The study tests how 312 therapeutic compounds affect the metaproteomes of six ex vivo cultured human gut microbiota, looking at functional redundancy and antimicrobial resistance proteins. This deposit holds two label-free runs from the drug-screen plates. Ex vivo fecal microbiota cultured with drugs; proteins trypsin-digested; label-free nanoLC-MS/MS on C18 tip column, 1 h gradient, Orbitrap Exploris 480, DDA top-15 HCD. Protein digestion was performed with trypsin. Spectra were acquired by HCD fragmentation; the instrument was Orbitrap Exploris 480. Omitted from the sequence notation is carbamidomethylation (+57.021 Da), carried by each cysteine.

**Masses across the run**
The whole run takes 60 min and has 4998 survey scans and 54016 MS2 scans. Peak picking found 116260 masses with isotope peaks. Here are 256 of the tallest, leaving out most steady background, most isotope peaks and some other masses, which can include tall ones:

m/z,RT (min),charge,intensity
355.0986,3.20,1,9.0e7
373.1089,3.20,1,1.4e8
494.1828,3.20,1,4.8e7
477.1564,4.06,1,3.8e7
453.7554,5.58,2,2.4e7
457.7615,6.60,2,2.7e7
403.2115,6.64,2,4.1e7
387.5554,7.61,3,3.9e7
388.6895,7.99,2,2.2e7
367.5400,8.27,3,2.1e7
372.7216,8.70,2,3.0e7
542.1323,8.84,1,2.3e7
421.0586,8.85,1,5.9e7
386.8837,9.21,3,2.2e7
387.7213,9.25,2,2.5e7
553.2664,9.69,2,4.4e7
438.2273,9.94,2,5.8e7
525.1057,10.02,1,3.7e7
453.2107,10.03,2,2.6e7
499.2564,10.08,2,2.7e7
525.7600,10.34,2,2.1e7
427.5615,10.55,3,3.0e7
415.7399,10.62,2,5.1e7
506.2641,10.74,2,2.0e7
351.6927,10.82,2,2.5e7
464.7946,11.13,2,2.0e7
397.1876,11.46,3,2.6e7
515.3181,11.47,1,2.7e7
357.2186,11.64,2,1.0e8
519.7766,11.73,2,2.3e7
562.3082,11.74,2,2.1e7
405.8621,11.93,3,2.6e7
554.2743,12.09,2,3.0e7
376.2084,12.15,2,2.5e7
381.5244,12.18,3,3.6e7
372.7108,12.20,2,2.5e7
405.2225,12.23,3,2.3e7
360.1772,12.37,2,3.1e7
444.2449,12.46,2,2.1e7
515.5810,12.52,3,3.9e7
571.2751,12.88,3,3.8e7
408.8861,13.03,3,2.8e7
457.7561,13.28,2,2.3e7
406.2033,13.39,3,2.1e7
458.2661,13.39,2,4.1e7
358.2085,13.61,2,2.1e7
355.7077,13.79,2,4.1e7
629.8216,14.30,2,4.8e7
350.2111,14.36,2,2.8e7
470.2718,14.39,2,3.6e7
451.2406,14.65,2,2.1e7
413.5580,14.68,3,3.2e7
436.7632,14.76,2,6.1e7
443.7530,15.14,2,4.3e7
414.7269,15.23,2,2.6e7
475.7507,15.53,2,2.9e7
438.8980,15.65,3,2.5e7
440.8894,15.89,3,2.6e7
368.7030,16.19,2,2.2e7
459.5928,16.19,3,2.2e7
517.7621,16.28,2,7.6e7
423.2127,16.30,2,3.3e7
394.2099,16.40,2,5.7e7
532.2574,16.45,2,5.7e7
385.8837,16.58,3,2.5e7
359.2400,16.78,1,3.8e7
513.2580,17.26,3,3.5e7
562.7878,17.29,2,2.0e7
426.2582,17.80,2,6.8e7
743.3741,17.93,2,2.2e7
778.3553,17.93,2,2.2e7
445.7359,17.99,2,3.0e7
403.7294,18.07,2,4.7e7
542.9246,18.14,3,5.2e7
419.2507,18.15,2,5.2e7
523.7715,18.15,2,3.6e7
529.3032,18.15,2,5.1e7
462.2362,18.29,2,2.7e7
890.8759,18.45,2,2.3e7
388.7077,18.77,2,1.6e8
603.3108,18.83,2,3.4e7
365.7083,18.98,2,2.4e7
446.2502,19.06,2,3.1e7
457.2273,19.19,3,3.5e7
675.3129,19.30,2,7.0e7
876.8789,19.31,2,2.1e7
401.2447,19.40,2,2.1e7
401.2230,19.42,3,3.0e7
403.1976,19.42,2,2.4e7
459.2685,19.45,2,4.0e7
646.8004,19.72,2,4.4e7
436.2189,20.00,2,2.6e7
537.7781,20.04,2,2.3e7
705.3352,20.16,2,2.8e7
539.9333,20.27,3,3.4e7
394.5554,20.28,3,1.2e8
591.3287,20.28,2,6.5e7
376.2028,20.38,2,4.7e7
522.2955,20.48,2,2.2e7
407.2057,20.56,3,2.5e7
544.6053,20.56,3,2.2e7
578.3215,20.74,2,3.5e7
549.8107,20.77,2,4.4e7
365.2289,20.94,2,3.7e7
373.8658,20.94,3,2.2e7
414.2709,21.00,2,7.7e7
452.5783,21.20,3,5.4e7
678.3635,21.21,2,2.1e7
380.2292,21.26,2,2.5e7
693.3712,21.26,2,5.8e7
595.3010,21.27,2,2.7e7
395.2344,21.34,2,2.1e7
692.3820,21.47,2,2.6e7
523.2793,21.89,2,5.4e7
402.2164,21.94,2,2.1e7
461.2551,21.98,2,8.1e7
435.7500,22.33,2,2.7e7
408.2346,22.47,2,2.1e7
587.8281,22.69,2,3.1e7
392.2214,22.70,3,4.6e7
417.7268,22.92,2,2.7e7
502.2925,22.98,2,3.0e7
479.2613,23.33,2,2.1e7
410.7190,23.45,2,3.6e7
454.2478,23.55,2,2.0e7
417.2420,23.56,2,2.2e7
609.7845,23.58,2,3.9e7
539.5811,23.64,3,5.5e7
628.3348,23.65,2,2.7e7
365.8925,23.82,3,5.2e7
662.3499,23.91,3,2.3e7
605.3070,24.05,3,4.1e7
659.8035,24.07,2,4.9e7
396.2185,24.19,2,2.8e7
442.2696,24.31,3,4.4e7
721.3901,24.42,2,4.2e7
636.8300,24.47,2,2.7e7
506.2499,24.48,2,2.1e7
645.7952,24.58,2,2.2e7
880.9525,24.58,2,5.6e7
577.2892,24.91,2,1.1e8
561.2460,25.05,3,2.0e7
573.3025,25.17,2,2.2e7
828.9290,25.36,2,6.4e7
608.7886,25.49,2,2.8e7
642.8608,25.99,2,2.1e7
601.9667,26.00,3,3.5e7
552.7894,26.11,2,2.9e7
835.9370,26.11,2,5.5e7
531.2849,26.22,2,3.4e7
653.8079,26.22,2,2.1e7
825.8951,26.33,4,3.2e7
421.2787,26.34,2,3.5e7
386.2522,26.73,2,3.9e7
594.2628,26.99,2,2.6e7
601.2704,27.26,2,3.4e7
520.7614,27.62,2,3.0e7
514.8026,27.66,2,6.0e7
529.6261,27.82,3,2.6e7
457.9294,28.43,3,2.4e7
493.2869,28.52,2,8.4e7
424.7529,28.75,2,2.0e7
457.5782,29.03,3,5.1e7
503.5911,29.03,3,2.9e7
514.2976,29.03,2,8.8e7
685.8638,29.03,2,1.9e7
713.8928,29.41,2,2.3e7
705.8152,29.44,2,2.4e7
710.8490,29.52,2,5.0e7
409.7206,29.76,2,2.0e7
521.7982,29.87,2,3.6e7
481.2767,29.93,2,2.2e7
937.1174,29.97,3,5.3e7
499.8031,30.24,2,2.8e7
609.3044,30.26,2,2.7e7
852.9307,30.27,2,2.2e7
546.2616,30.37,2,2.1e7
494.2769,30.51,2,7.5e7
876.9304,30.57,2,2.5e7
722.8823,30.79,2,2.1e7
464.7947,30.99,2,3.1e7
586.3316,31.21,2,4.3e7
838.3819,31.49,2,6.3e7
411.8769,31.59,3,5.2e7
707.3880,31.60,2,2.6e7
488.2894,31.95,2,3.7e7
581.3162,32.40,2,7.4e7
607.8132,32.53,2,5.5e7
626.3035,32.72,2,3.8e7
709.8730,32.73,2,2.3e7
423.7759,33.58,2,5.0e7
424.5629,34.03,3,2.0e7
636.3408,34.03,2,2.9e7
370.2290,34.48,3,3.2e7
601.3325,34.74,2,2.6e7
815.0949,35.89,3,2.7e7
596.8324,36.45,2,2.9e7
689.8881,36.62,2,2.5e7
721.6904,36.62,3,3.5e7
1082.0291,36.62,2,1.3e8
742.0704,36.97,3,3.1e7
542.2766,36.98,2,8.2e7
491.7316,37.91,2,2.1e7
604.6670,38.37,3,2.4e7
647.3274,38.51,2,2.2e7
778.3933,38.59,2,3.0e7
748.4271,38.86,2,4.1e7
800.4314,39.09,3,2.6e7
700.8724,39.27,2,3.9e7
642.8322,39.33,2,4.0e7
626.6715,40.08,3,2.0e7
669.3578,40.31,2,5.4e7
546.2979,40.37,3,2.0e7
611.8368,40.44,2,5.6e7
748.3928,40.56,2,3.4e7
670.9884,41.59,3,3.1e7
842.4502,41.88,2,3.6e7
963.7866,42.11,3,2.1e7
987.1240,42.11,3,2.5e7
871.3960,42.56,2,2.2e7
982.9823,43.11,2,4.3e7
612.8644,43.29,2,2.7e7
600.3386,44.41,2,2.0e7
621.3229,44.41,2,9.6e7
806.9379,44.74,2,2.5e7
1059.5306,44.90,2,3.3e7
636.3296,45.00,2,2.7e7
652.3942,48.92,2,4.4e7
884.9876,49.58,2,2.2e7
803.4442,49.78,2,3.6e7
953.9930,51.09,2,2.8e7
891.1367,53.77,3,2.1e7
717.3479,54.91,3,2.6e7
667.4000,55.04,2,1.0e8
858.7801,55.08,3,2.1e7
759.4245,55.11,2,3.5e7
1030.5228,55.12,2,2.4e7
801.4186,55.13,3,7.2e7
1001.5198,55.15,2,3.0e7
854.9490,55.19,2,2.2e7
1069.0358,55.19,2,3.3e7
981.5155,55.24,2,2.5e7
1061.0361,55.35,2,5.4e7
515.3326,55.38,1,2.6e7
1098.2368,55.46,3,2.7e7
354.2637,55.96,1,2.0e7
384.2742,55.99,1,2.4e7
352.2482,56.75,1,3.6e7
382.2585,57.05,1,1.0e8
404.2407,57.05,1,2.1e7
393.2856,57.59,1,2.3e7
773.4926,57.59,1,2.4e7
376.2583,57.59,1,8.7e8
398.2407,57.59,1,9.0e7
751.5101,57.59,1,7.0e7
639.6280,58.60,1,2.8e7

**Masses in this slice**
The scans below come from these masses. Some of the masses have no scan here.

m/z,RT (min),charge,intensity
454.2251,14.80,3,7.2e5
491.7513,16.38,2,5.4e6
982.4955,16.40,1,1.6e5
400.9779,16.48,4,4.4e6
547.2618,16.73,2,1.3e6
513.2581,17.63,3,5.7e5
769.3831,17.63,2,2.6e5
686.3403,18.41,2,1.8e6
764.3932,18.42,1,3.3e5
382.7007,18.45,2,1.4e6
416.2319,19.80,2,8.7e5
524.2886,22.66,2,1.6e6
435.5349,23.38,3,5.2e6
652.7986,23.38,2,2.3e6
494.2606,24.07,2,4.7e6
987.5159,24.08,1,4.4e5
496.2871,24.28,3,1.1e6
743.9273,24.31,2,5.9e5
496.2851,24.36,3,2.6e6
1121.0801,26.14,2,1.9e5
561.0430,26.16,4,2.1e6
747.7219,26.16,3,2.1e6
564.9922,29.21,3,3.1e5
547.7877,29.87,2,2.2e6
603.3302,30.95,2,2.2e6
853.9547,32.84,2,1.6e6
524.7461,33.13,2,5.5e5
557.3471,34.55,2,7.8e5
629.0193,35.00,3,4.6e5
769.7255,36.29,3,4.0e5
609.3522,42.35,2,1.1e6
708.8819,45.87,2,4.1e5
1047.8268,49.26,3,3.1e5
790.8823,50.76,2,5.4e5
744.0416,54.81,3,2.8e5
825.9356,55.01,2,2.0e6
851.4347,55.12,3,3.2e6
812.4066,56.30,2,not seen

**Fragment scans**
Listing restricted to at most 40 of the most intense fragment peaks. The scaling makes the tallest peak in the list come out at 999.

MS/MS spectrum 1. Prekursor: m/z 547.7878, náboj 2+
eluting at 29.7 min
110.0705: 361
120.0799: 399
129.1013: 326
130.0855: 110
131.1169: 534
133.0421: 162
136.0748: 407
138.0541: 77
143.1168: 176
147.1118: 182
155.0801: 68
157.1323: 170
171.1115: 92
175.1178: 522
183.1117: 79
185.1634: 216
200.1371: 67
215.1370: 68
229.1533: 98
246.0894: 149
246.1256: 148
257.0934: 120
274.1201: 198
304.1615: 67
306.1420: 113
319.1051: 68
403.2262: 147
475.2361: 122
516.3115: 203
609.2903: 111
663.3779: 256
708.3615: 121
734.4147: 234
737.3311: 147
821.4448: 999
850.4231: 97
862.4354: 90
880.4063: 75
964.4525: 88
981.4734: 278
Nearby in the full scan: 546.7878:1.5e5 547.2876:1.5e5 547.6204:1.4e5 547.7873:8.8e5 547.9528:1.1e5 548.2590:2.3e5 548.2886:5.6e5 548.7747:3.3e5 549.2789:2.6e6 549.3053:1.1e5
Best hit: LCSAFIVER
Match confidence: firm
Marked peaks:
120.0799  imm(F)
133.0421  imm(C(cam))
175.1178  y1
246.1256  a2
274.1201  b2
304.1615  y2
306.1420  internal-SAF
319.1051  internal-CSA
403.2262  y3
516.3115  y4
663.3779  y5
734.4147  y6
821.4448  y7
964.4525  y8-NH3
981.4734  y8

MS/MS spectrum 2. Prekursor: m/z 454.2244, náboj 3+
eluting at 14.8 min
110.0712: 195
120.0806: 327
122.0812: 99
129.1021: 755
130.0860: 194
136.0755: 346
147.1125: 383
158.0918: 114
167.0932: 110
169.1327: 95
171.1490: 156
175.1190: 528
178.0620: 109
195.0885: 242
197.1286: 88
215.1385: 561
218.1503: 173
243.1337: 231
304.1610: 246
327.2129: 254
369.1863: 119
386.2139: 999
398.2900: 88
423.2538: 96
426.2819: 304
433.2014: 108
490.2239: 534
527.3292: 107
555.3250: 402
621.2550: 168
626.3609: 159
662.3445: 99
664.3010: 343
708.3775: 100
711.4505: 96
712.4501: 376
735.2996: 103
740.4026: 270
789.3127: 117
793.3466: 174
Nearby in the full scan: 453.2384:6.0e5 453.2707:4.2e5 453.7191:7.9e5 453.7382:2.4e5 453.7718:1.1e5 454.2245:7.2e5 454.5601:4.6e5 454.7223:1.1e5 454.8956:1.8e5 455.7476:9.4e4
Best hit: RAVVEANMGEER
Match confidence: firm
Marked peaks:
158.0918  y1-NH3
175.1190  y1
304.1610  y2
327.2129  b3
426.2819  b4
433.2014  y3
490.2239  y4
527.3292  a5
555.3250  b5
621.2550  y5
626.3609  b6
735.2996  y6
740.4026  b7
789.3127  y7-NH3

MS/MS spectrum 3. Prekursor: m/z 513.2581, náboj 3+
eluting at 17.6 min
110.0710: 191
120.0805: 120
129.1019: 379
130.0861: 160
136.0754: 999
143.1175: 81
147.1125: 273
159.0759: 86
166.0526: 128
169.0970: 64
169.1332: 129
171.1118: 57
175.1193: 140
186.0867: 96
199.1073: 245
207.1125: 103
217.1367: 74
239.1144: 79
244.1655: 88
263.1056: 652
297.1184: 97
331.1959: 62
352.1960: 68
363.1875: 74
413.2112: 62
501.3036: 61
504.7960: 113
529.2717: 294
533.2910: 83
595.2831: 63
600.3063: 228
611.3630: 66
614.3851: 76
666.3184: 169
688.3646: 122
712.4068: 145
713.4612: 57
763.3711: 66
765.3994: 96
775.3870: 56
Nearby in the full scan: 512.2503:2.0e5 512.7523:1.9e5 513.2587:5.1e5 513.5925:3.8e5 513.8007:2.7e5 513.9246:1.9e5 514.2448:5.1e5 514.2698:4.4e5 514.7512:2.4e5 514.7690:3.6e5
Best hit: RIGSDAYNQGLSEK
Match confidence: good
Marked peaks:
129.1019  y1-H2O
130.0861  y1-NH3
136.0754  imm(Y)
147.1125  y1
363.1875  y3
413.2112  internal-NQGL
529.2717  b5
533.2910  y5
600.3063  b6
763.3711  b7
775.3870  y7

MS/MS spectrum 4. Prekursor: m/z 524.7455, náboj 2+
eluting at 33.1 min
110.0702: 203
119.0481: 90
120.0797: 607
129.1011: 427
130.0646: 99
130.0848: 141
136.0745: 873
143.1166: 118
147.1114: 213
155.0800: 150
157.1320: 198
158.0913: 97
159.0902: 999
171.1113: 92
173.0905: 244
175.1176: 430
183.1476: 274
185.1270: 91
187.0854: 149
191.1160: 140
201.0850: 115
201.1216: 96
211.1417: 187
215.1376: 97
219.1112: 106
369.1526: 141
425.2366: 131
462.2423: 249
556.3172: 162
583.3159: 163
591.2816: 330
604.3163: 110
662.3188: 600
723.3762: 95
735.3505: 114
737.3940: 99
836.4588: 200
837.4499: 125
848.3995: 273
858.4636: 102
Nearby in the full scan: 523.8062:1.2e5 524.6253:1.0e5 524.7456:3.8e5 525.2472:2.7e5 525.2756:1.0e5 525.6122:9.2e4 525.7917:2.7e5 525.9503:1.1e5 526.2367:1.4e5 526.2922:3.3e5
Best hit: EAWAEWTR
Match confidence: good
Marked peaks:
158.0913  y1-NH3
159.0902  imm(W)
173.0905  a2
175.1176  y1
201.0850  b2
369.1526  b3-H2O
462.2423  y3
591.2816  y4
662.3188  y5
848.3995  y6

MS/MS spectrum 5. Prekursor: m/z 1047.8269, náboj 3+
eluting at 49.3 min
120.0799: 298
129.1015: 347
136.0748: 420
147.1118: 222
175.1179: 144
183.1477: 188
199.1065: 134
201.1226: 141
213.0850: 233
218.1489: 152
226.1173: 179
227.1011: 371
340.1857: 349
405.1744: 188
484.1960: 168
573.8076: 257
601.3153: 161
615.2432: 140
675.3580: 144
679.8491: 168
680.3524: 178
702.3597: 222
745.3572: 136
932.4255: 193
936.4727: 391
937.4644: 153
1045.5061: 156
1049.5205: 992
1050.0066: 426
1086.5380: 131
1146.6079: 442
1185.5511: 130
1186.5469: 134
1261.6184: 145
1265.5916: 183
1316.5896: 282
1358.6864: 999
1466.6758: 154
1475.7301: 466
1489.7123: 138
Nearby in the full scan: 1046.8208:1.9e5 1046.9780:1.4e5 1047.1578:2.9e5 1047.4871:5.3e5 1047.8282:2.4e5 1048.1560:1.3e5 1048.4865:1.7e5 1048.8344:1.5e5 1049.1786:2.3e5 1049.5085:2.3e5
Best hit: no peptide assigned

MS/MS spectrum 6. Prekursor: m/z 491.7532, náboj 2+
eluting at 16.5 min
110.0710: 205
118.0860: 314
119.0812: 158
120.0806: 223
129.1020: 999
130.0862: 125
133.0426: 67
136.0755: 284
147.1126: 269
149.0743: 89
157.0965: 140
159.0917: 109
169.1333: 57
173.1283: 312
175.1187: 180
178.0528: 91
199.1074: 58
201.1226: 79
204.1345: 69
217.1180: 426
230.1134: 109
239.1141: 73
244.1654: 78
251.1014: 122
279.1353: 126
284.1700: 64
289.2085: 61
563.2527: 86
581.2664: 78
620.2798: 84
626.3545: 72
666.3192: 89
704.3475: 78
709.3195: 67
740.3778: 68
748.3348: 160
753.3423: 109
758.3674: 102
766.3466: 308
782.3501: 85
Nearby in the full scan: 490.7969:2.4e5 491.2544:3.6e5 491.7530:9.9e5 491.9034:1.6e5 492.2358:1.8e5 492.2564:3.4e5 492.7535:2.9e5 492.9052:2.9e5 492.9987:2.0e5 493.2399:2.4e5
Best hit: EGGHTVGAGVV
Match confidence: good
Marked peaks:
110.0710  imm(H)
118.0860  y1
563.2527  b6-H2O
581.2664  b6
620.2798  b7-H2O
709.3195  b8
748.3348  b9-H2O
766.3466  b9

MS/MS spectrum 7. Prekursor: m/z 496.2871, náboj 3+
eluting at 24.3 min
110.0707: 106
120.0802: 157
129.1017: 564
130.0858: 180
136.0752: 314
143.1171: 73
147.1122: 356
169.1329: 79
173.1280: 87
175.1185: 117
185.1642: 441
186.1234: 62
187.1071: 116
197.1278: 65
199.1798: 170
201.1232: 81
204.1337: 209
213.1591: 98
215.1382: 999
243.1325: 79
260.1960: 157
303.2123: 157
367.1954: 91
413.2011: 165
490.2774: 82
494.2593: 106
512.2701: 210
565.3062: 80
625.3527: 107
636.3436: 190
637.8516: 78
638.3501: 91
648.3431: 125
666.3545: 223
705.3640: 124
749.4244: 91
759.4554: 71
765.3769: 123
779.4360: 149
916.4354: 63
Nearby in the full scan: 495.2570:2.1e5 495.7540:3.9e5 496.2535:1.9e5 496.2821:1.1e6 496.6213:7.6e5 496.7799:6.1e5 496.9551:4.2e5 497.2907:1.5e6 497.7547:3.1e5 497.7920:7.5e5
Best hit: VLGSDKQTDIAVIK
Match confidence: good
Marked peaks:
129.1017  y1-H2O
130.0858  y1-NH3
147.1122  y1
185.1642  a2
213.1591  b2
260.1960  y2
490.2774  prec-H2O+++
637.8516  y12++
638.3501  y12++ isotope
759.4554  y7

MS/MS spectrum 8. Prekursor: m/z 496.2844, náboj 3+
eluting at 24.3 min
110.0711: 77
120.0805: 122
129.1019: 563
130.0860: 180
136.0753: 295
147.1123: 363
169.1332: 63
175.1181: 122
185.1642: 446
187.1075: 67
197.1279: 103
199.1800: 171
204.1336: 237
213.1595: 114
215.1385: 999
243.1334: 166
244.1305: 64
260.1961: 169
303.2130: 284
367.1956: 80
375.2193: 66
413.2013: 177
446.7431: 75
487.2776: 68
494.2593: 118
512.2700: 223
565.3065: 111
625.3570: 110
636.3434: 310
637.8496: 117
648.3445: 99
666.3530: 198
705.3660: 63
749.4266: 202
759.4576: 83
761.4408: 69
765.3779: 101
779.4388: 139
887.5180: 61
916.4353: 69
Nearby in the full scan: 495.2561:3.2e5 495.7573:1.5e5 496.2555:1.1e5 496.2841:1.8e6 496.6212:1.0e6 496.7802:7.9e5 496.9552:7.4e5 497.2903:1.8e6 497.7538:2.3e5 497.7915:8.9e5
The same precursor as scan 7 and at about the same time. The peaks in common include that scan's b2, y1, y2, y7 and y12++.
Best hit: VLGSDKQTDIAVIK
Match confidence: good
Marked peaks:
129.1019  y1-H2O
130.0860  y1-NH3
147.1123  y1
185.1642  a2
213.1595  b2
260.1961  y2
637.8496  y12++
759.4576  y7
887.5180  y8

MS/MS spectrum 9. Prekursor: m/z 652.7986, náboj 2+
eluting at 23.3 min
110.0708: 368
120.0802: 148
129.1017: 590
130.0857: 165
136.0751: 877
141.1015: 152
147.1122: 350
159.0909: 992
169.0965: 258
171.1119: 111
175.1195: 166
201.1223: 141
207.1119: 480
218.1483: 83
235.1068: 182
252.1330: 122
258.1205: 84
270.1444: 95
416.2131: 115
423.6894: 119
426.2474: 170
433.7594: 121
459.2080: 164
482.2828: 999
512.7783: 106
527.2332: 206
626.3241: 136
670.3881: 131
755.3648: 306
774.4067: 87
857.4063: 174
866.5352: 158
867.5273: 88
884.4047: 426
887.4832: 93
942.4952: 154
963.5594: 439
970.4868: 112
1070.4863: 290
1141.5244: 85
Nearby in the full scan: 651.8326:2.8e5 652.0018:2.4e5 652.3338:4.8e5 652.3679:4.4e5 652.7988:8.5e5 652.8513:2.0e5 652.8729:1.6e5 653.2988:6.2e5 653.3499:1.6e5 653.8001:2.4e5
Best hit: YAWEEAEHAAK
Match confidence: firm
Marked peaks:
110.0708  imm(H)
129.1017  y1-H2O
130.0857  y1-NH3
136.0751  imm(Y)
147.1122  y1
159.0909  imm(W)
201.1223  y2-NH3
207.1119  a2
218.1483  y2
235.1068  b2
258.1205  internal-AW
426.2474  y4
527.2332  y9-NH3++
626.3241  y6
755.3648  y7
884.4047  y8
1070.4863  y9
1141.5244  y10

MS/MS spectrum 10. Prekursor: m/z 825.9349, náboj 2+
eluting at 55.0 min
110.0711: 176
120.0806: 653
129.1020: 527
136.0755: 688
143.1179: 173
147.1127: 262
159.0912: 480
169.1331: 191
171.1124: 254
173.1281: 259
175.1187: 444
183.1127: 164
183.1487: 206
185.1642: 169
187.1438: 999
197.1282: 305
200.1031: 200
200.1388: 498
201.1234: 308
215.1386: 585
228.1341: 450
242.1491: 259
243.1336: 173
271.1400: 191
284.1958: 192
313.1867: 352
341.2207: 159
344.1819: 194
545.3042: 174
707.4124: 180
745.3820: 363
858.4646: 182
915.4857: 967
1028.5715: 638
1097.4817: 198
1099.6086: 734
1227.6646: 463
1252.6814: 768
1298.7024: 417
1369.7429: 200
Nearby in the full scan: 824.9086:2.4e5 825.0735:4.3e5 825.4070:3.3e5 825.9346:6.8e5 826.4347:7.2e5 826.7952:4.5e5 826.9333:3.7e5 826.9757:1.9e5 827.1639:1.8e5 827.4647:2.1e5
Best hit: TIEATEEAVVNSLFK
Match confidence: fair
Marked peaks:
120.0806  imm(F)
129.1020  y1-H2O
147.1127  y1
187.1438  a2
197.1282  b2-H2O
215.1386  b2
313.1867  internal-VVN
344.1819  b3
707.4124  y6

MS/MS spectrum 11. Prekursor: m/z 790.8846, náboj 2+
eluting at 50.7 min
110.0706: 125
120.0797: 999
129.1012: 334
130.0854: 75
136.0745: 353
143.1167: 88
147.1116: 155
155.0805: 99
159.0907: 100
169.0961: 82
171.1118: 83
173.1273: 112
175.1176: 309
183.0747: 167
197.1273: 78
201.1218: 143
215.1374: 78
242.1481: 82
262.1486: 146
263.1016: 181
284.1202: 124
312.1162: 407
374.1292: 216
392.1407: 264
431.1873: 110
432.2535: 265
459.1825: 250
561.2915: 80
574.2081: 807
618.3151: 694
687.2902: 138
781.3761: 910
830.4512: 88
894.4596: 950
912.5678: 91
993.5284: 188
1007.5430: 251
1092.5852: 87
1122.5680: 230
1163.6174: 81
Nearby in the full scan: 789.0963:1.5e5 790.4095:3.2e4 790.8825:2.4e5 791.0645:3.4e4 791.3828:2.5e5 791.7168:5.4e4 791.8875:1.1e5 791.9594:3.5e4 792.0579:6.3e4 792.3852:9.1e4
Best hit: (pyro)-QAEFDILYGEGISR
Match confidence: firm
Marked peaks:
120.0797  imm(F)
136.0745  imm(Y)
143.1167  internal-GI-CO
155.0805  a2
171.1118  internal-GI
173.1273  internal-IS-CO
175.1176  y1
183.0747  b2
201.1218  internal-IS
262.1486  y2
263.1016  internal-FD
284.1202  a3
312.1162  b3
374.1292  internal-EFD-H2O
392.1407  internal-EFD
431.1873  a4
432.2535  y4
459.1825  b4
561.2915  y5
574.2081  b5
618.3151  y6
687.2902  b6
781.3761  y7
894.4596  y8
1007.5430  y9
1122.5680  y10

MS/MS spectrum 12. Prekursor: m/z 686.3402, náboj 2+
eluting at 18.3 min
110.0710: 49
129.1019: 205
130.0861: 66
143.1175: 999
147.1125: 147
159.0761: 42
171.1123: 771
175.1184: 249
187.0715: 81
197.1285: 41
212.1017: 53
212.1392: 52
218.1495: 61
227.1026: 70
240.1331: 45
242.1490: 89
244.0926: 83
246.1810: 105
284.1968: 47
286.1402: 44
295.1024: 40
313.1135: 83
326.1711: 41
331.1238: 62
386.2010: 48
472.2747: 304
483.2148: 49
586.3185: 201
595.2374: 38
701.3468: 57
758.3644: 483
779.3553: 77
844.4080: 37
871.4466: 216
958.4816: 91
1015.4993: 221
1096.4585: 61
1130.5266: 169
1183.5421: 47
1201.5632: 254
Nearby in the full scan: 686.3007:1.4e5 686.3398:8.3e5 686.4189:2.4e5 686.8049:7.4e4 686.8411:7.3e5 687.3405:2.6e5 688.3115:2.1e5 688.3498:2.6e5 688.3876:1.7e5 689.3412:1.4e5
Best hit: AVADGSIGDNPEVK
Match confidence: firm
Marked peaks:
129.1019  y1-H2O
130.0861  y1-NH3
143.1175  a2
147.1125  y1
159.0761  internal-AD-CO
171.1123  b2
187.0715  internal-AD
212.1017  internal-NP
227.1026  internal-PE
242.1490  b3
244.0926  internal-ADG
246.1810  y2
286.1402  internal-VAD
326.1711  internal-PEV
331.1238  internal-ADGS
472.2747  y4
483.2148  b6-H2O
586.3185  y5
701.3468  y6
758.3644  y7
871.4466  y8
958.4816  y9
1015.4993  y10
1130.5266  y11
1201.5632  y12

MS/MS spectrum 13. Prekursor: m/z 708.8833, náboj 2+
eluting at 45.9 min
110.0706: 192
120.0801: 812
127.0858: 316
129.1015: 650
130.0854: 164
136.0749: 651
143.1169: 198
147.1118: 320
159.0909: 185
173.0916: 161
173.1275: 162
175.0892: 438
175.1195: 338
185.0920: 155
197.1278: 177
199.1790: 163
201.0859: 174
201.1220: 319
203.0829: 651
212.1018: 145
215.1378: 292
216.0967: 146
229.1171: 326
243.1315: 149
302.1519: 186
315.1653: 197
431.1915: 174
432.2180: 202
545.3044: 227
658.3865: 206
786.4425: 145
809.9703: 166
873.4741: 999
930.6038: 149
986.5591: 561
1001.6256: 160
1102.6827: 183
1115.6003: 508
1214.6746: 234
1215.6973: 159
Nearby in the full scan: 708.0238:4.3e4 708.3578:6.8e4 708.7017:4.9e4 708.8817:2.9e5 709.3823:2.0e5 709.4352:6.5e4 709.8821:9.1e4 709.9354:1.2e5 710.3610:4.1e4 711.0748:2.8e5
Best hit: AMVEISQLLQER
Match confidence: firm
Marked peaks:
173.1275  internal-IS-CO
175.0892  a2
175.1195  y1
201.1220  internal-IS
203.0829  b2
215.1378  internal-EI-CO
216.0967  internal-SQ
229.1171  internal-VE
243.1315  internal-EI
302.1519  b3
431.1915  b4
432.2180  y3
545.3044  y4
658.3865  y5
786.4425  y6
873.4741  y7
986.5591  y8
1115.6003  y9
1214.6746  y10

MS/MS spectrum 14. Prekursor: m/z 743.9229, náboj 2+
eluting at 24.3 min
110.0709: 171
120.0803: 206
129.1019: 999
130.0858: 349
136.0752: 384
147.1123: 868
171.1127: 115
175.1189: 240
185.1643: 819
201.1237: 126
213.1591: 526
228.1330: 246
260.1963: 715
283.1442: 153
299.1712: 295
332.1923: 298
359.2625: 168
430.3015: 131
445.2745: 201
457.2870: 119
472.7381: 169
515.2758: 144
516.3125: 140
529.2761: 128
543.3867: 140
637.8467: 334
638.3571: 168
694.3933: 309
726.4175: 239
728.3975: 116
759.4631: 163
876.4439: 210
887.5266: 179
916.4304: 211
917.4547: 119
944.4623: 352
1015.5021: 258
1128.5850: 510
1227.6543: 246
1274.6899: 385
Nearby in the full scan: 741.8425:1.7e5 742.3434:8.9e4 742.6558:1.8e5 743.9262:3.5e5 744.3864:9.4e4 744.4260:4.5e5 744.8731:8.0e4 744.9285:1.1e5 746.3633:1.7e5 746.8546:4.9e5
Same neutral mass as scan 8, in a different charge state and at about the same time. The peaks in common include scan 8's b2, y1, y2, y7, y8 and y12++.
Best hit: VLGSDKQTDIAVIK
Match confidence: good
Marked peaks:
129.1019  y1-H2O
130.0858  y1-NH3
147.1123  y1
171.1127  internal-LG
185.1643  a2
213.1591  b2
260.1963  y2
359.2625  y3
430.3015  y4
472.7381  b9++
529.2761  b10++
543.3867  y5
637.8467  y12++
694.3933  y13++
728.3975  b7
759.4631  y7
887.5266  y8
944.4623  b9
1128.5850  b11
1227.6543  b12
1274.6899  y12

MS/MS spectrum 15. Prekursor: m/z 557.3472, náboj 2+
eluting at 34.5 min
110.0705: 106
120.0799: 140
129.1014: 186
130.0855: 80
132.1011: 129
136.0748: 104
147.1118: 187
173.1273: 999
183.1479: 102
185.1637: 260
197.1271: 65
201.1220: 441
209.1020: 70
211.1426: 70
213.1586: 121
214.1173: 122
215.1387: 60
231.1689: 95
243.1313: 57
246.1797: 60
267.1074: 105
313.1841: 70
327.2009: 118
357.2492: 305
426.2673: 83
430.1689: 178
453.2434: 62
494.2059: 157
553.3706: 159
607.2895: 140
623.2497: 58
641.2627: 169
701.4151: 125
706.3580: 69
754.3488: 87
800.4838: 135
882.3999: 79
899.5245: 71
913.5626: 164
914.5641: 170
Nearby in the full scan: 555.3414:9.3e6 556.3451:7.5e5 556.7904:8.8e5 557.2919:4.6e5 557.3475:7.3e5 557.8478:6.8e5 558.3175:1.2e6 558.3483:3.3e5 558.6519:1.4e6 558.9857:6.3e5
Best hit: TVIVNVIEVK
Match confidence: firm
Marked peaks:
129.1014  y1-H2O
130.0855  y1-NH3
147.1118  y1
173.1273  a2
201.1220  b2
246.1797  y2
313.1841  internal-VNV
327.2009  internal-IVN
426.2673  internal-VIVN
701.4151  y6
800.4838  y7
913.5626  y8
914.5641  y8 isotope
Probable co-eluting peptide: GHNNAIVEATIPVPIK (3+, m/z 558.32): y3 357.2492, b5 494.2059, y5 553.3706, b6 607.2895, b7 706.3580

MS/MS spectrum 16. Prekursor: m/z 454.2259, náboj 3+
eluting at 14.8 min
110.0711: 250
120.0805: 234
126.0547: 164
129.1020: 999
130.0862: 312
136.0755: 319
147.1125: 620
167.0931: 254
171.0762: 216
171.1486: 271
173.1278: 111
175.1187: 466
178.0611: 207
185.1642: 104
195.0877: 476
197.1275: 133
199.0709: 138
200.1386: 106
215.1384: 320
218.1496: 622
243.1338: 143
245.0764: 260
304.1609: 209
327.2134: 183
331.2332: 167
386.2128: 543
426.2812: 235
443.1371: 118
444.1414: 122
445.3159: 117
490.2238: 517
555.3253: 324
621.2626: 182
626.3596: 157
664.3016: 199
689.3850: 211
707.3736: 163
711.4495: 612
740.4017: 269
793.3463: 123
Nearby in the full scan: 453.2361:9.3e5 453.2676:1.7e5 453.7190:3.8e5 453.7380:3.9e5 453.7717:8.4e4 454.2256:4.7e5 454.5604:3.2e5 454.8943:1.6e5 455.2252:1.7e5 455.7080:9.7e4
Same precursor as scan 2 and at about the same time. Shared peaks include scan 2's b4, b5, b6, b7, y1, y2, y4 and y5.
Best hit: RAVVEANMGEER
Match confidence: firm
Marked peaks:
175.1187  y1
304.1609  y2
327.2134  b3
426.2812  b4
490.2238  y4
555.3253  b5
621.2626  y5
626.3596  b6
740.4017  b7

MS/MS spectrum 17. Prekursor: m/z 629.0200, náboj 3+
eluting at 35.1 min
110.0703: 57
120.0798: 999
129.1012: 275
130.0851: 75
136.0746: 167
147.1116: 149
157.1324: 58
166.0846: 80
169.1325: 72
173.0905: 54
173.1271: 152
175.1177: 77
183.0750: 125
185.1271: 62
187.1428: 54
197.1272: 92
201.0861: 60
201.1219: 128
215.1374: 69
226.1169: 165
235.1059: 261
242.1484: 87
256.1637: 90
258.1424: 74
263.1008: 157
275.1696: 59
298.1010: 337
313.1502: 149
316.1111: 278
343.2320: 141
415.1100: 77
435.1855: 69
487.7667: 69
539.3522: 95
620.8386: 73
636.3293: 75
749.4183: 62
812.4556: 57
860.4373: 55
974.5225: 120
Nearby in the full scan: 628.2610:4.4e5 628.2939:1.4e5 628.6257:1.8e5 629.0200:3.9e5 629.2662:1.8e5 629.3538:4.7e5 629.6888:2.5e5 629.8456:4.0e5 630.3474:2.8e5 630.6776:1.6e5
Best hit: TVGKPVETVPQIFVDQK
Match confidence: firm
Marked peaks:
120.0798  imm(F)
129.1012  y1-H2O
130.0851  y1-NH3
147.1116  y1
169.1325  internal-PV-CO
173.1271  a2
197.1272  internal-PV
201.1219  b2
226.1169  internal-PQ
242.1484  b5++
258.1424  b3
275.1696  y2
487.7667  y8++
636.3293  y5
749.4183  y6
812.4556  b8
860.4373  y7-NH3
974.5225  y8

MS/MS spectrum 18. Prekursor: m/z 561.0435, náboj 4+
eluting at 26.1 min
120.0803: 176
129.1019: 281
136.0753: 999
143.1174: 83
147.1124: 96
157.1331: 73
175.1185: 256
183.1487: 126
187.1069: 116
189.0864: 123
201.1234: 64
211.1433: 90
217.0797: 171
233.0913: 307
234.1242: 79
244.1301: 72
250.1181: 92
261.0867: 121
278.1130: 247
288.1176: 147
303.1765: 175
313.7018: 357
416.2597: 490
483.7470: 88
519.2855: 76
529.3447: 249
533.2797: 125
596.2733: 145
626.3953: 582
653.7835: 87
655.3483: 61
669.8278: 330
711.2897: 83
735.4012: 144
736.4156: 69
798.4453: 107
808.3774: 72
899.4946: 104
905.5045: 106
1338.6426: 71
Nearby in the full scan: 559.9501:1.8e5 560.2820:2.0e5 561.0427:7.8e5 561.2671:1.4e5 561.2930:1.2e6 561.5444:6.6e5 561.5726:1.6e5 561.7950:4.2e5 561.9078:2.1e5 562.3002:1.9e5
Best hit: YNPPKVEGKDDVTGDPLIQR
Match confidence: good
Marked peaks:
136.0753  imm(Y)
175.1185  y1
183.1487  internal-PL-CO
201.1234  internal-VT
211.1433  internal-PL
244.1301  internal-KD
250.1181  a2
261.0867  b2-NH3
278.1130  b2
303.1765  y2
313.7018  y5++
416.2597  y3
529.3447  y4
626.3953  y5
655.3483  y18+++
798.4453  y7
808.3774  b15++
899.4946  y8

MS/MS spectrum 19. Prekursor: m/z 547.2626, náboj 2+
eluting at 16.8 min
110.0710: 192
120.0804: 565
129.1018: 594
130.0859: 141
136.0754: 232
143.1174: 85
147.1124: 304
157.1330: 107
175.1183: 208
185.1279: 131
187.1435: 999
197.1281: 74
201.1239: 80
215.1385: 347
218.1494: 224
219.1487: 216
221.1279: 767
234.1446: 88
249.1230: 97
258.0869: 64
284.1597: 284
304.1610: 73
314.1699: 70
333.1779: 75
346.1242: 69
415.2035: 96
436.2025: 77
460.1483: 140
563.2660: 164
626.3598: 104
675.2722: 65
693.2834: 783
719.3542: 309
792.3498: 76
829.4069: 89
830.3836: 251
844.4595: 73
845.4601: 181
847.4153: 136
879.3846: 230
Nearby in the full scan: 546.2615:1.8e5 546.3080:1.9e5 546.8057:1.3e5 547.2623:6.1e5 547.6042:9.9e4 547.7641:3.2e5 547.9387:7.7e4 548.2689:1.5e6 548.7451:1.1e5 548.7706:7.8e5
Best hit: TLSVPCSDSK
Match confidence: firm
Marked peaks:
129.1018  y1-H2O
130.0859  y1-NH3
147.1124  y1
187.1435  a2
197.1281  b2-H2O
215.1385  b2
234.1446  y2
284.1597  b3-H2O
436.2025  y4
460.1483  internal-PCSD
675.2722  y6-H2O
693.2834  y6
792.3498  y7
879.3846  y8

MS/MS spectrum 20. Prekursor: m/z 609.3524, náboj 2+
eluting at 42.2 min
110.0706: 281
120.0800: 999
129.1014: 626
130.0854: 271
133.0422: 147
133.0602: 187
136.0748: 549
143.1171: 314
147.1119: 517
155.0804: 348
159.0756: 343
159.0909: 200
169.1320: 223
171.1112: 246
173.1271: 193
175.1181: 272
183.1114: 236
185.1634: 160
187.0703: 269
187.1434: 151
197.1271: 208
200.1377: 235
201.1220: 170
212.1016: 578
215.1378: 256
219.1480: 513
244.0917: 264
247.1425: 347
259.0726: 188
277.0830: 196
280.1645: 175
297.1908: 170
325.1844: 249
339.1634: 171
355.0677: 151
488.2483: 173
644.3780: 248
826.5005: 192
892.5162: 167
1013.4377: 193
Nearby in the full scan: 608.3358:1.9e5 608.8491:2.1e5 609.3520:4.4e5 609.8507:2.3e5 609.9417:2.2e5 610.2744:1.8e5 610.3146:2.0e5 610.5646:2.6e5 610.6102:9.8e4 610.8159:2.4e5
Best hit: FVVLDPVMVAK
Match confidence: good
Marked peaks:
120.0800  imm(F)
129.1014  y1-H2O
130.0854  y1-NH3
147.1119  y1
200.1377  y2-H2O
201.1220  y2-NH3
219.1480  a2
247.1425  b2
644.3780  y6

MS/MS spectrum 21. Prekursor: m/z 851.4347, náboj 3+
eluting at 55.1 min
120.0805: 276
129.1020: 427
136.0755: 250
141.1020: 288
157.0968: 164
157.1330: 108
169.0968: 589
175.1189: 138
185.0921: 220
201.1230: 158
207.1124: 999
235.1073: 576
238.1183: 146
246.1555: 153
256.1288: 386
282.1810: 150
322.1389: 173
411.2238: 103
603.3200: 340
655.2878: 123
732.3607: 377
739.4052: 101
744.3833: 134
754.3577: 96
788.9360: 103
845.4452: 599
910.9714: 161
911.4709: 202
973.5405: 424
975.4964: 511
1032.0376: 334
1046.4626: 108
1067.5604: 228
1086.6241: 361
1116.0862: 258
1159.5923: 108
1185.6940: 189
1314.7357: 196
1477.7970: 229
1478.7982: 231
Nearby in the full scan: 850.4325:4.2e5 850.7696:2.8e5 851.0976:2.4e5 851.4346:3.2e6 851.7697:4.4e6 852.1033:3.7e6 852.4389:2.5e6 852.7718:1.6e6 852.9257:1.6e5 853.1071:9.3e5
Best hit: SFSPAIEEDVYEVLKLEGSVNAR
Match confidence: firm
Marked peaks:
120.0805  imm(F)
136.0755  imm(Y)
141.1020  internal-PA-CO
157.0968  internal-SP-CO
169.0968  internal-PA
175.1189  y1
185.0921  internal-SP
207.1124  a2
235.1073  b2
238.1183  internal-SPA-H2O
246.1555  y2
256.1288  internal-SPA
282.1810  internal-PAI
322.1389  b3
411.2238  internal-PAIE
603.3200  b6
655.2878  internal-PAIEED
732.3607  b7
739.4052  y13++
788.9360  y14++
845.4452  y8
910.9714  b16++
911.4709  b16++ isotope
973.5405  y9
975.4964  b17++
1032.0376  y18++
1067.5604  y19++
1086.6241  y10
1116.0862  y20++
1159.5923  y21++
1185.6940  y11
1314.7357  y12
1477.7970  y13
1478.7982  y13 isotope

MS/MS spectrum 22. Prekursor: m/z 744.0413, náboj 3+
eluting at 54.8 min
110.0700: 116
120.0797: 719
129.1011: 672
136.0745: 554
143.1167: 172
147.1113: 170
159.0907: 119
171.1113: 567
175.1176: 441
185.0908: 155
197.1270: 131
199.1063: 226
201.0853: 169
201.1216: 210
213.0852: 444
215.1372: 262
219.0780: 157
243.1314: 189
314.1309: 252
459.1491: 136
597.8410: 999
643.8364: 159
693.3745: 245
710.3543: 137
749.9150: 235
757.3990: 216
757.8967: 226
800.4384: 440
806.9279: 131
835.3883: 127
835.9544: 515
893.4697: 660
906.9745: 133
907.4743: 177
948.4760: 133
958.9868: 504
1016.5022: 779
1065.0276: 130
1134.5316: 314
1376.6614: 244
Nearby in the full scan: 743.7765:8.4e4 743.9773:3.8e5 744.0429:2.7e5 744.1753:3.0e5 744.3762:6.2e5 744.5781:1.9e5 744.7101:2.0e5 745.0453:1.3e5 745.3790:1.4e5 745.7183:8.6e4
Best hit: TPDMDATLVAENIASQLERR
Match confidence: firm
Marked peaks:
171.1113  a2
175.1176  y1
185.0908  internal-PD-CO
197.1270  internal-TL-H2O
199.1063  b2
201.0853  internal-AE
213.0852  internal-PD
215.1372  internal-TL
243.1314  internal-LE
314.1309  b3
459.1491  internal-PDMD
643.8364  y11++
693.3745  y12++
710.3543  y19+++
749.9150  y13++
800.4384  y14++
835.9544  y15++
893.4697  y16++
958.9868  y17++
1016.5022  y18++
1065.0276  y19++

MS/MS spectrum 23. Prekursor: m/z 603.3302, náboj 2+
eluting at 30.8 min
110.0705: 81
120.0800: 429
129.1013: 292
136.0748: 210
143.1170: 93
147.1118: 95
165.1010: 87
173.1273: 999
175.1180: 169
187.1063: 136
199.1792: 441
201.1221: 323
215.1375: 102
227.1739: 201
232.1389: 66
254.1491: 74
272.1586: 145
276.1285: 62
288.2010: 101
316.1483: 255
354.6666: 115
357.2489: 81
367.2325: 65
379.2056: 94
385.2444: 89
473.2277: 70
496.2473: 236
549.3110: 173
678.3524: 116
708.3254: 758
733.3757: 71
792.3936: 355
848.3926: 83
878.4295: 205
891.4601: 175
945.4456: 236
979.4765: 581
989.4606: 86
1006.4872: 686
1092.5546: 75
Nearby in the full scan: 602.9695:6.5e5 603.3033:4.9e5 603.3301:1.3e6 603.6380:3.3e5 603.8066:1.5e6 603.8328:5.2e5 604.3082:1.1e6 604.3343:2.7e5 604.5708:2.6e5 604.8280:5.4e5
Best hit: ILTGLPDTYGR
Match confidence: tentative
Close rivals: IITGLPDTYGR [tentative]
Marked peaks for the leading candidate:
136.0748  imm(Y)
175.1180  y1
199.1792  a2
227.1739  b2
232.1389  y2
254.1491  internal-LTG-H2O
272.1586  internal-LTG
354.6666  y6++
357.2489  a4
367.2325  b4-H2O
385.2444  b4
496.2473  y4
708.3254  y6
878.4295  y8
979.4765  y9
1092.5546  y10
Probable co-eluting peptide: TVDVNEAVFGR (2+, m/z 603.81): b2 201.1221, b3 316.1483, y3 379.2056, y5 549.3110, y6 678.3524, y7 792.3936, y8 891.4601, y9 1006.4872

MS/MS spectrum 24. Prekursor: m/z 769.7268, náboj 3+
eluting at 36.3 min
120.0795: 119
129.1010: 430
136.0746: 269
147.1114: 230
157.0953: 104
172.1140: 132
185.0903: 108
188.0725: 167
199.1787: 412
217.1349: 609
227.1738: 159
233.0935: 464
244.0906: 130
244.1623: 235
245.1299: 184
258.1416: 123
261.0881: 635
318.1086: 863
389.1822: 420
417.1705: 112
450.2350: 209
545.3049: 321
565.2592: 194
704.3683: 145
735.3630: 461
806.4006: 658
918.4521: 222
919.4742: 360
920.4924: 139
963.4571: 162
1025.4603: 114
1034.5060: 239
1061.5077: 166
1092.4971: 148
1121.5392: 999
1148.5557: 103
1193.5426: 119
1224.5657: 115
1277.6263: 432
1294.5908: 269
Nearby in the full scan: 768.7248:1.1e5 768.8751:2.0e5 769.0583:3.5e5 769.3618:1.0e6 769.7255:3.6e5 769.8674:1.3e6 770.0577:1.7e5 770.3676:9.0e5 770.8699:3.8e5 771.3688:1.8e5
Best hit: IINEPTAASLAYGIDKEEDQK picked at isotope +2
Match confidence: good
Marked peaks:
129.1010  y1-H2O
136.0746  imm(Y)
147.1114  y1
199.1787  a2
227.1738  b2
258.1416  y2-NH3
918.4521  y17++
1061.5077  y9
1224.5657  y10

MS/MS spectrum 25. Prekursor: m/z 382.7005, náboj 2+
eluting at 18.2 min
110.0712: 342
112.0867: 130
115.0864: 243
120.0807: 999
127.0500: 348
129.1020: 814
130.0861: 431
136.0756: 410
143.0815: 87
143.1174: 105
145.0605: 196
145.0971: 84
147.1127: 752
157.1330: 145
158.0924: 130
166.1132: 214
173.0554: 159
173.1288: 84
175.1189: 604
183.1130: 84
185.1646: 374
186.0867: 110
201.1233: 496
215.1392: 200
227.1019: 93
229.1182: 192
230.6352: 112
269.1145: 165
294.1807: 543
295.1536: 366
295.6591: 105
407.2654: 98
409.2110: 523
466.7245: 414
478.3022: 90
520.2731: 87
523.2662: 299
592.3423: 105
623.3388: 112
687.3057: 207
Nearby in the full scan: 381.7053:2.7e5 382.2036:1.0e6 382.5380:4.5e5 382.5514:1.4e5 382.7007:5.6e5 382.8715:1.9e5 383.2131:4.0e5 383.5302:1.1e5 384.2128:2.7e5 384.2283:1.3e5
Best hit: GDNAIFK
Match confidence: firm
Marked peaks:
120.0807  imm(F)
129.1020  y1-H2O
130.0861  y1-NH3
145.0605  a2
147.1127  y1
173.0554  b2
294.1807  y2
407.2654  y3
478.3022  y4
592.3423  y5

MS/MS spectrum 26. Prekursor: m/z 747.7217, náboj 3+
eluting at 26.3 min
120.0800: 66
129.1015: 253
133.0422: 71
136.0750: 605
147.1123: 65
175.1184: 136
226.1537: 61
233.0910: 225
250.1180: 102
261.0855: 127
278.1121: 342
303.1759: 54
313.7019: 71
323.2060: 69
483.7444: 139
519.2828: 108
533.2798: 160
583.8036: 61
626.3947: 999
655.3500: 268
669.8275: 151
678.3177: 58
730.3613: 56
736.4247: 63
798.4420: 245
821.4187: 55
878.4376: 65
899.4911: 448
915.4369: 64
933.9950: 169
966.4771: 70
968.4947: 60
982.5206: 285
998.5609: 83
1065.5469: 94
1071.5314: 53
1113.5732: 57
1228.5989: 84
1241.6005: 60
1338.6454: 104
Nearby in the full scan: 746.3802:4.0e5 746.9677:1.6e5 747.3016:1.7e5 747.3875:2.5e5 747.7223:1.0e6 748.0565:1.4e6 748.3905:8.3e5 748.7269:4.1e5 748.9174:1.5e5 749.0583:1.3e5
Same neutral mass as scan 18, in a different charge state and at about the same time. The peaks in common include scan 18's b2, y1, y2, y5, y5++, y7, y8 and y18+++.
Best hit: YNPPKVEGKDDVTGDPLIQR
Match confidence: firm
Marked peaks:
136.0750  imm(Y)
175.1184  y1
226.1537  internal-PK
250.1180  a2
261.0855  b2-NH3
278.1121  b2
303.1759  y2
313.7019  y5++
323.2060  internal-PPK
626.3947  y5
655.3500  y18+++
798.4420  y7
821.4187  y15++
899.4911  y8
933.9950  y17++
982.5206  y18++
998.5609  y9
1113.5732  y10
1228.5989  y11

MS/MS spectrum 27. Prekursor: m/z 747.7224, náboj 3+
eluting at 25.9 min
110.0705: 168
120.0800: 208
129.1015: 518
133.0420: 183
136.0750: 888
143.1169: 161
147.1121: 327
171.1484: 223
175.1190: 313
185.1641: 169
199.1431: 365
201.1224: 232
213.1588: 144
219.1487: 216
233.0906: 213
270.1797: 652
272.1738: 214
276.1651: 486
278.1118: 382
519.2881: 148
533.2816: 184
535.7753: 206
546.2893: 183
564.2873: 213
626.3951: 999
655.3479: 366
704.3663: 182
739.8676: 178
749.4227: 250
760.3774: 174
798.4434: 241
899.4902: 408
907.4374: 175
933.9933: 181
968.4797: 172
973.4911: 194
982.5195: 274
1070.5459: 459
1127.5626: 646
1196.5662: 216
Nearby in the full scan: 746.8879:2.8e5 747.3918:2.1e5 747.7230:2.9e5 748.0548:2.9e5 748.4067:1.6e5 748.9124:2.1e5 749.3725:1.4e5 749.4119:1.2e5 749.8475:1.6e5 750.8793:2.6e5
Same neutral mass as scan 18, at another charge and at about the same time. Recurring here: that scan's b2, y1, y5, y7, y8 and y18+++.
Best hit: YNPPKVEGKDDVTGDPLIQR
Match confidence: good
Marked peaks:
136.0750  imm(Y)
175.1190  y1
278.1118  b2
626.3951  y5
655.3479  y18+++
798.4434  y7
899.4902  y8
933.9933  y17++
982.5195  y18++

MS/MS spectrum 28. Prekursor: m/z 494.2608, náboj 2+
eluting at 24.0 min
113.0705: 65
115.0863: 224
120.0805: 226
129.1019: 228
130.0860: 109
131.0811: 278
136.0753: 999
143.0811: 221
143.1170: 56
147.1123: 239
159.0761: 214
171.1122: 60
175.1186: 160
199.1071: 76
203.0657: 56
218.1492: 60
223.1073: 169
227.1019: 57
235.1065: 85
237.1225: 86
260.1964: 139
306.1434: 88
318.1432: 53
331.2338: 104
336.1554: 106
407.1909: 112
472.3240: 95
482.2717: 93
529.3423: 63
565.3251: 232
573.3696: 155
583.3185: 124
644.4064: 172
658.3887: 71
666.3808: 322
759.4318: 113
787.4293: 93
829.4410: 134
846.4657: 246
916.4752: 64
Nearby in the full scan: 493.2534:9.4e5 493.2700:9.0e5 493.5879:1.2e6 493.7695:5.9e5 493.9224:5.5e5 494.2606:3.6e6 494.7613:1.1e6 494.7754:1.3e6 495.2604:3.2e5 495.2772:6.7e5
Best hit: ASYTAYALK
Match confidence: firm
Marked peaks:
129.1019  y1-H2O
130.0860  y1-NH3
131.0811  a2
136.0753  imm(Y)
147.1123  y1
159.0761  b2
235.1065  internal-AY
260.1964  y2
306.1434  internal-AYA
318.1432  internal-YTA-H2O
331.2338  y3
336.1554  internal-YTA
407.1909  internal-TAYA
666.3808  y6
829.4410  y7
916.4752  y8

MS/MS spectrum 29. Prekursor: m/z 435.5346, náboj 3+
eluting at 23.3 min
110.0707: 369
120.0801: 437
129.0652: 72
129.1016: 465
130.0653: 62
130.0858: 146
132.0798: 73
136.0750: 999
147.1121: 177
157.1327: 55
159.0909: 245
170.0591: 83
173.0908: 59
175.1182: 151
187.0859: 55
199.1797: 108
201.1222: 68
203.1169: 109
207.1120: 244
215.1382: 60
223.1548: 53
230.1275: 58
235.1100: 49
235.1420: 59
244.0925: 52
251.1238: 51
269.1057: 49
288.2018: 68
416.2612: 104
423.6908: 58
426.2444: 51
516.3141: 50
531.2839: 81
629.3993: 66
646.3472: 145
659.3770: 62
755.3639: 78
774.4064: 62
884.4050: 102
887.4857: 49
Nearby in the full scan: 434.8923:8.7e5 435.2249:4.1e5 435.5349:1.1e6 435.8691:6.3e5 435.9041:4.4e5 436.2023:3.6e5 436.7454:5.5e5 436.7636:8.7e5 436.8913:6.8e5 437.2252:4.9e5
The same neutral mass as scan 9, at another charge and at about the same time. Recurring here: scan 9's y1, y4, y7 and y8.
Best hit: YAWEEAEHAAK
Match confidence: firm
Marked peaks:
110.0707  imm(H)
129.1016  y1-H2O
130.0858  y1-NH3
136.0750  imm(Y)
147.1121  y1
159.0909  imm(W)
201.1222  y2-NH3
207.1120  a2
426.2444  y4
755.3639  y7
884.4050  y8
Probable co-eluting peptide: FMHLDKDGAIR (3+, m/z 434.89): y1 175.1182, y2 288.2018, y4 416.2612, y5 531.2839, y6 659.3770, y7 774.4064, y8 887.4857

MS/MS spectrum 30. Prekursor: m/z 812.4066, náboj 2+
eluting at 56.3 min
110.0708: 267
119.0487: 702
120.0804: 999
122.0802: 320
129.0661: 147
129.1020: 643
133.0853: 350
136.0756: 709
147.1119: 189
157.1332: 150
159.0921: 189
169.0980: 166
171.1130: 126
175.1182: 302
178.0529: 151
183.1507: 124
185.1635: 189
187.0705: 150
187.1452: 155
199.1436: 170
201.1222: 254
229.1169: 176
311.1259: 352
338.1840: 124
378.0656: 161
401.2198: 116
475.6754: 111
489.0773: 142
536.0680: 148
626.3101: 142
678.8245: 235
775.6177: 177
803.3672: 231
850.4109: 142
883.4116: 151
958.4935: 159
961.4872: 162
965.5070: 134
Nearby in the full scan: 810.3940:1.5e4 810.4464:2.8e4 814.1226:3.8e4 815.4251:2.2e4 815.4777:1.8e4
Best hit: unknown

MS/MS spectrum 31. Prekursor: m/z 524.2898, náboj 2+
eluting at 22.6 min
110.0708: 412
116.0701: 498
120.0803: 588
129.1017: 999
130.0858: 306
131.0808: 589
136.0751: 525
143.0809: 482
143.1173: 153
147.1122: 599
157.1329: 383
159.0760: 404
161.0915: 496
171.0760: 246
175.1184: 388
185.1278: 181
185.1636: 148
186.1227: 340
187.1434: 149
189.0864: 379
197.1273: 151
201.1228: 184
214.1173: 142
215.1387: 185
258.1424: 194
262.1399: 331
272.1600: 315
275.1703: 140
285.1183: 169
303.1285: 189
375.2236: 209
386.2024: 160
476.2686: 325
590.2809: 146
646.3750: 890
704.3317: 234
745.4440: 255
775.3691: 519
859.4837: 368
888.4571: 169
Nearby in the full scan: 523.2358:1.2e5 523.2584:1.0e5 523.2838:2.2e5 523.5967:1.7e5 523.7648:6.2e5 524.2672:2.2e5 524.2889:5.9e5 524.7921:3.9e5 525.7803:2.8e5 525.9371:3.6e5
Best hit: STNVGLTLDK
Match confidence: firm
Marked peaks:
129.1017  y1-H2O
130.0858  y1-NH3
147.1122  y1
161.0915  a2
171.0760  b2-H2O
189.0864  b2
262.1399  y2
272.1600  internal-GLT
285.1183  b3-H2O
303.1285  b3
375.2236  y3
476.2686  y4
646.3750  y6
745.4440  y7
859.4837  y8

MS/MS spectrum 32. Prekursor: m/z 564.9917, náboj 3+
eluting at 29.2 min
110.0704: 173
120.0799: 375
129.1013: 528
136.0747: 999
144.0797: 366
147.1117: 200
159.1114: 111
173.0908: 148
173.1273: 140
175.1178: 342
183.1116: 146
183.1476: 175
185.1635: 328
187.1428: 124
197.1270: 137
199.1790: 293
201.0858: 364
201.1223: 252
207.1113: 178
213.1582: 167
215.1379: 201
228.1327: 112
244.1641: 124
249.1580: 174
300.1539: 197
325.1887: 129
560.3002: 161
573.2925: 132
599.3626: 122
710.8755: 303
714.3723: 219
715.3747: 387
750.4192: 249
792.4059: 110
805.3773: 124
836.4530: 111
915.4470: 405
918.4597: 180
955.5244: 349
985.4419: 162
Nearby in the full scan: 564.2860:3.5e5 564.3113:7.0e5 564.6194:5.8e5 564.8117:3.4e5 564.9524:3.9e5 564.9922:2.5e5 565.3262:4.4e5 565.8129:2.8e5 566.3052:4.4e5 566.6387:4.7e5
Best hit: IIPLNVKPETGEINR
Match confidence: tentative
Marked peaks:
175.1178  y1
199.1790  a2
915.4470  y8

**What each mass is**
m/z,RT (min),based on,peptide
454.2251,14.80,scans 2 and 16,RAVVEANMGEER
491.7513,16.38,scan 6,EGGHTVGAGVV
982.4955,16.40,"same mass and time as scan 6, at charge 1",EGGHTVGAGVV
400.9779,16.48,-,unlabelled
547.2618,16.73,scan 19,TLSVPCSDSK
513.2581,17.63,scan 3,RIGSDAYNQGLSEK
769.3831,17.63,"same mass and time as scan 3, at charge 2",RIGSDAYNQGLSEK
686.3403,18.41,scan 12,AVADGSIGDNPEVK
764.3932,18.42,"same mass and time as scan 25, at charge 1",GDNAIFK
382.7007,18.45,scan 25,GDNAIFK
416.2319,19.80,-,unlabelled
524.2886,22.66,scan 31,STNVGLTLDK
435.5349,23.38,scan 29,YAWEEAEHAAK
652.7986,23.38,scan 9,YAWEEAEHAAK
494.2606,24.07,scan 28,ASYTAYALK
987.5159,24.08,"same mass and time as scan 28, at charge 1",ASYTAYALK
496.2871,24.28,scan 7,VLGSDKQTDIAVIK
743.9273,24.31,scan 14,VLGSDKQTDIAVIK
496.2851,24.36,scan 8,VLGSDKQTDIAVIK
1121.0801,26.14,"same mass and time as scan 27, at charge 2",YNPPKVEGKDDVTGDPLIQR
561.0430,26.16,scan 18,YNPPKVEGKDDVTGDPLIQR
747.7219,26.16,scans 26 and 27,YNPPKVEGKDDVTGDPLIQR
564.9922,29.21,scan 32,IIPLNVKPETGEINR (only a guess)
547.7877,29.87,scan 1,LCSAFIVER
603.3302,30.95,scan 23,ILTGLPDTYGR (I or L uncertain)
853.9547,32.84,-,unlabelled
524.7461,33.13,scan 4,EAWAEWTR
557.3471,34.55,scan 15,TVIVNVIEVK
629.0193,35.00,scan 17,TVGKPVETVPQIFVDQK
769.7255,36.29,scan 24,IINEPTAASLAYGIDKEEDQK picked at isotope +2
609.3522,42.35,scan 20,FVVLDPVMVAK
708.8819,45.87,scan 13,AMVEISQLLQER
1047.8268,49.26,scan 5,unlabelled
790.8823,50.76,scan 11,(pyro)-QAEFDILYGEGISR
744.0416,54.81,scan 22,TPDMDATLVAENIASQLERR
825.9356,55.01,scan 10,TIEATEEAVVNSLFK (uncertain)
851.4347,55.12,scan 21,SFSPAIEEDVYEVLKLEGSVNAR
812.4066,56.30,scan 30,unlabelled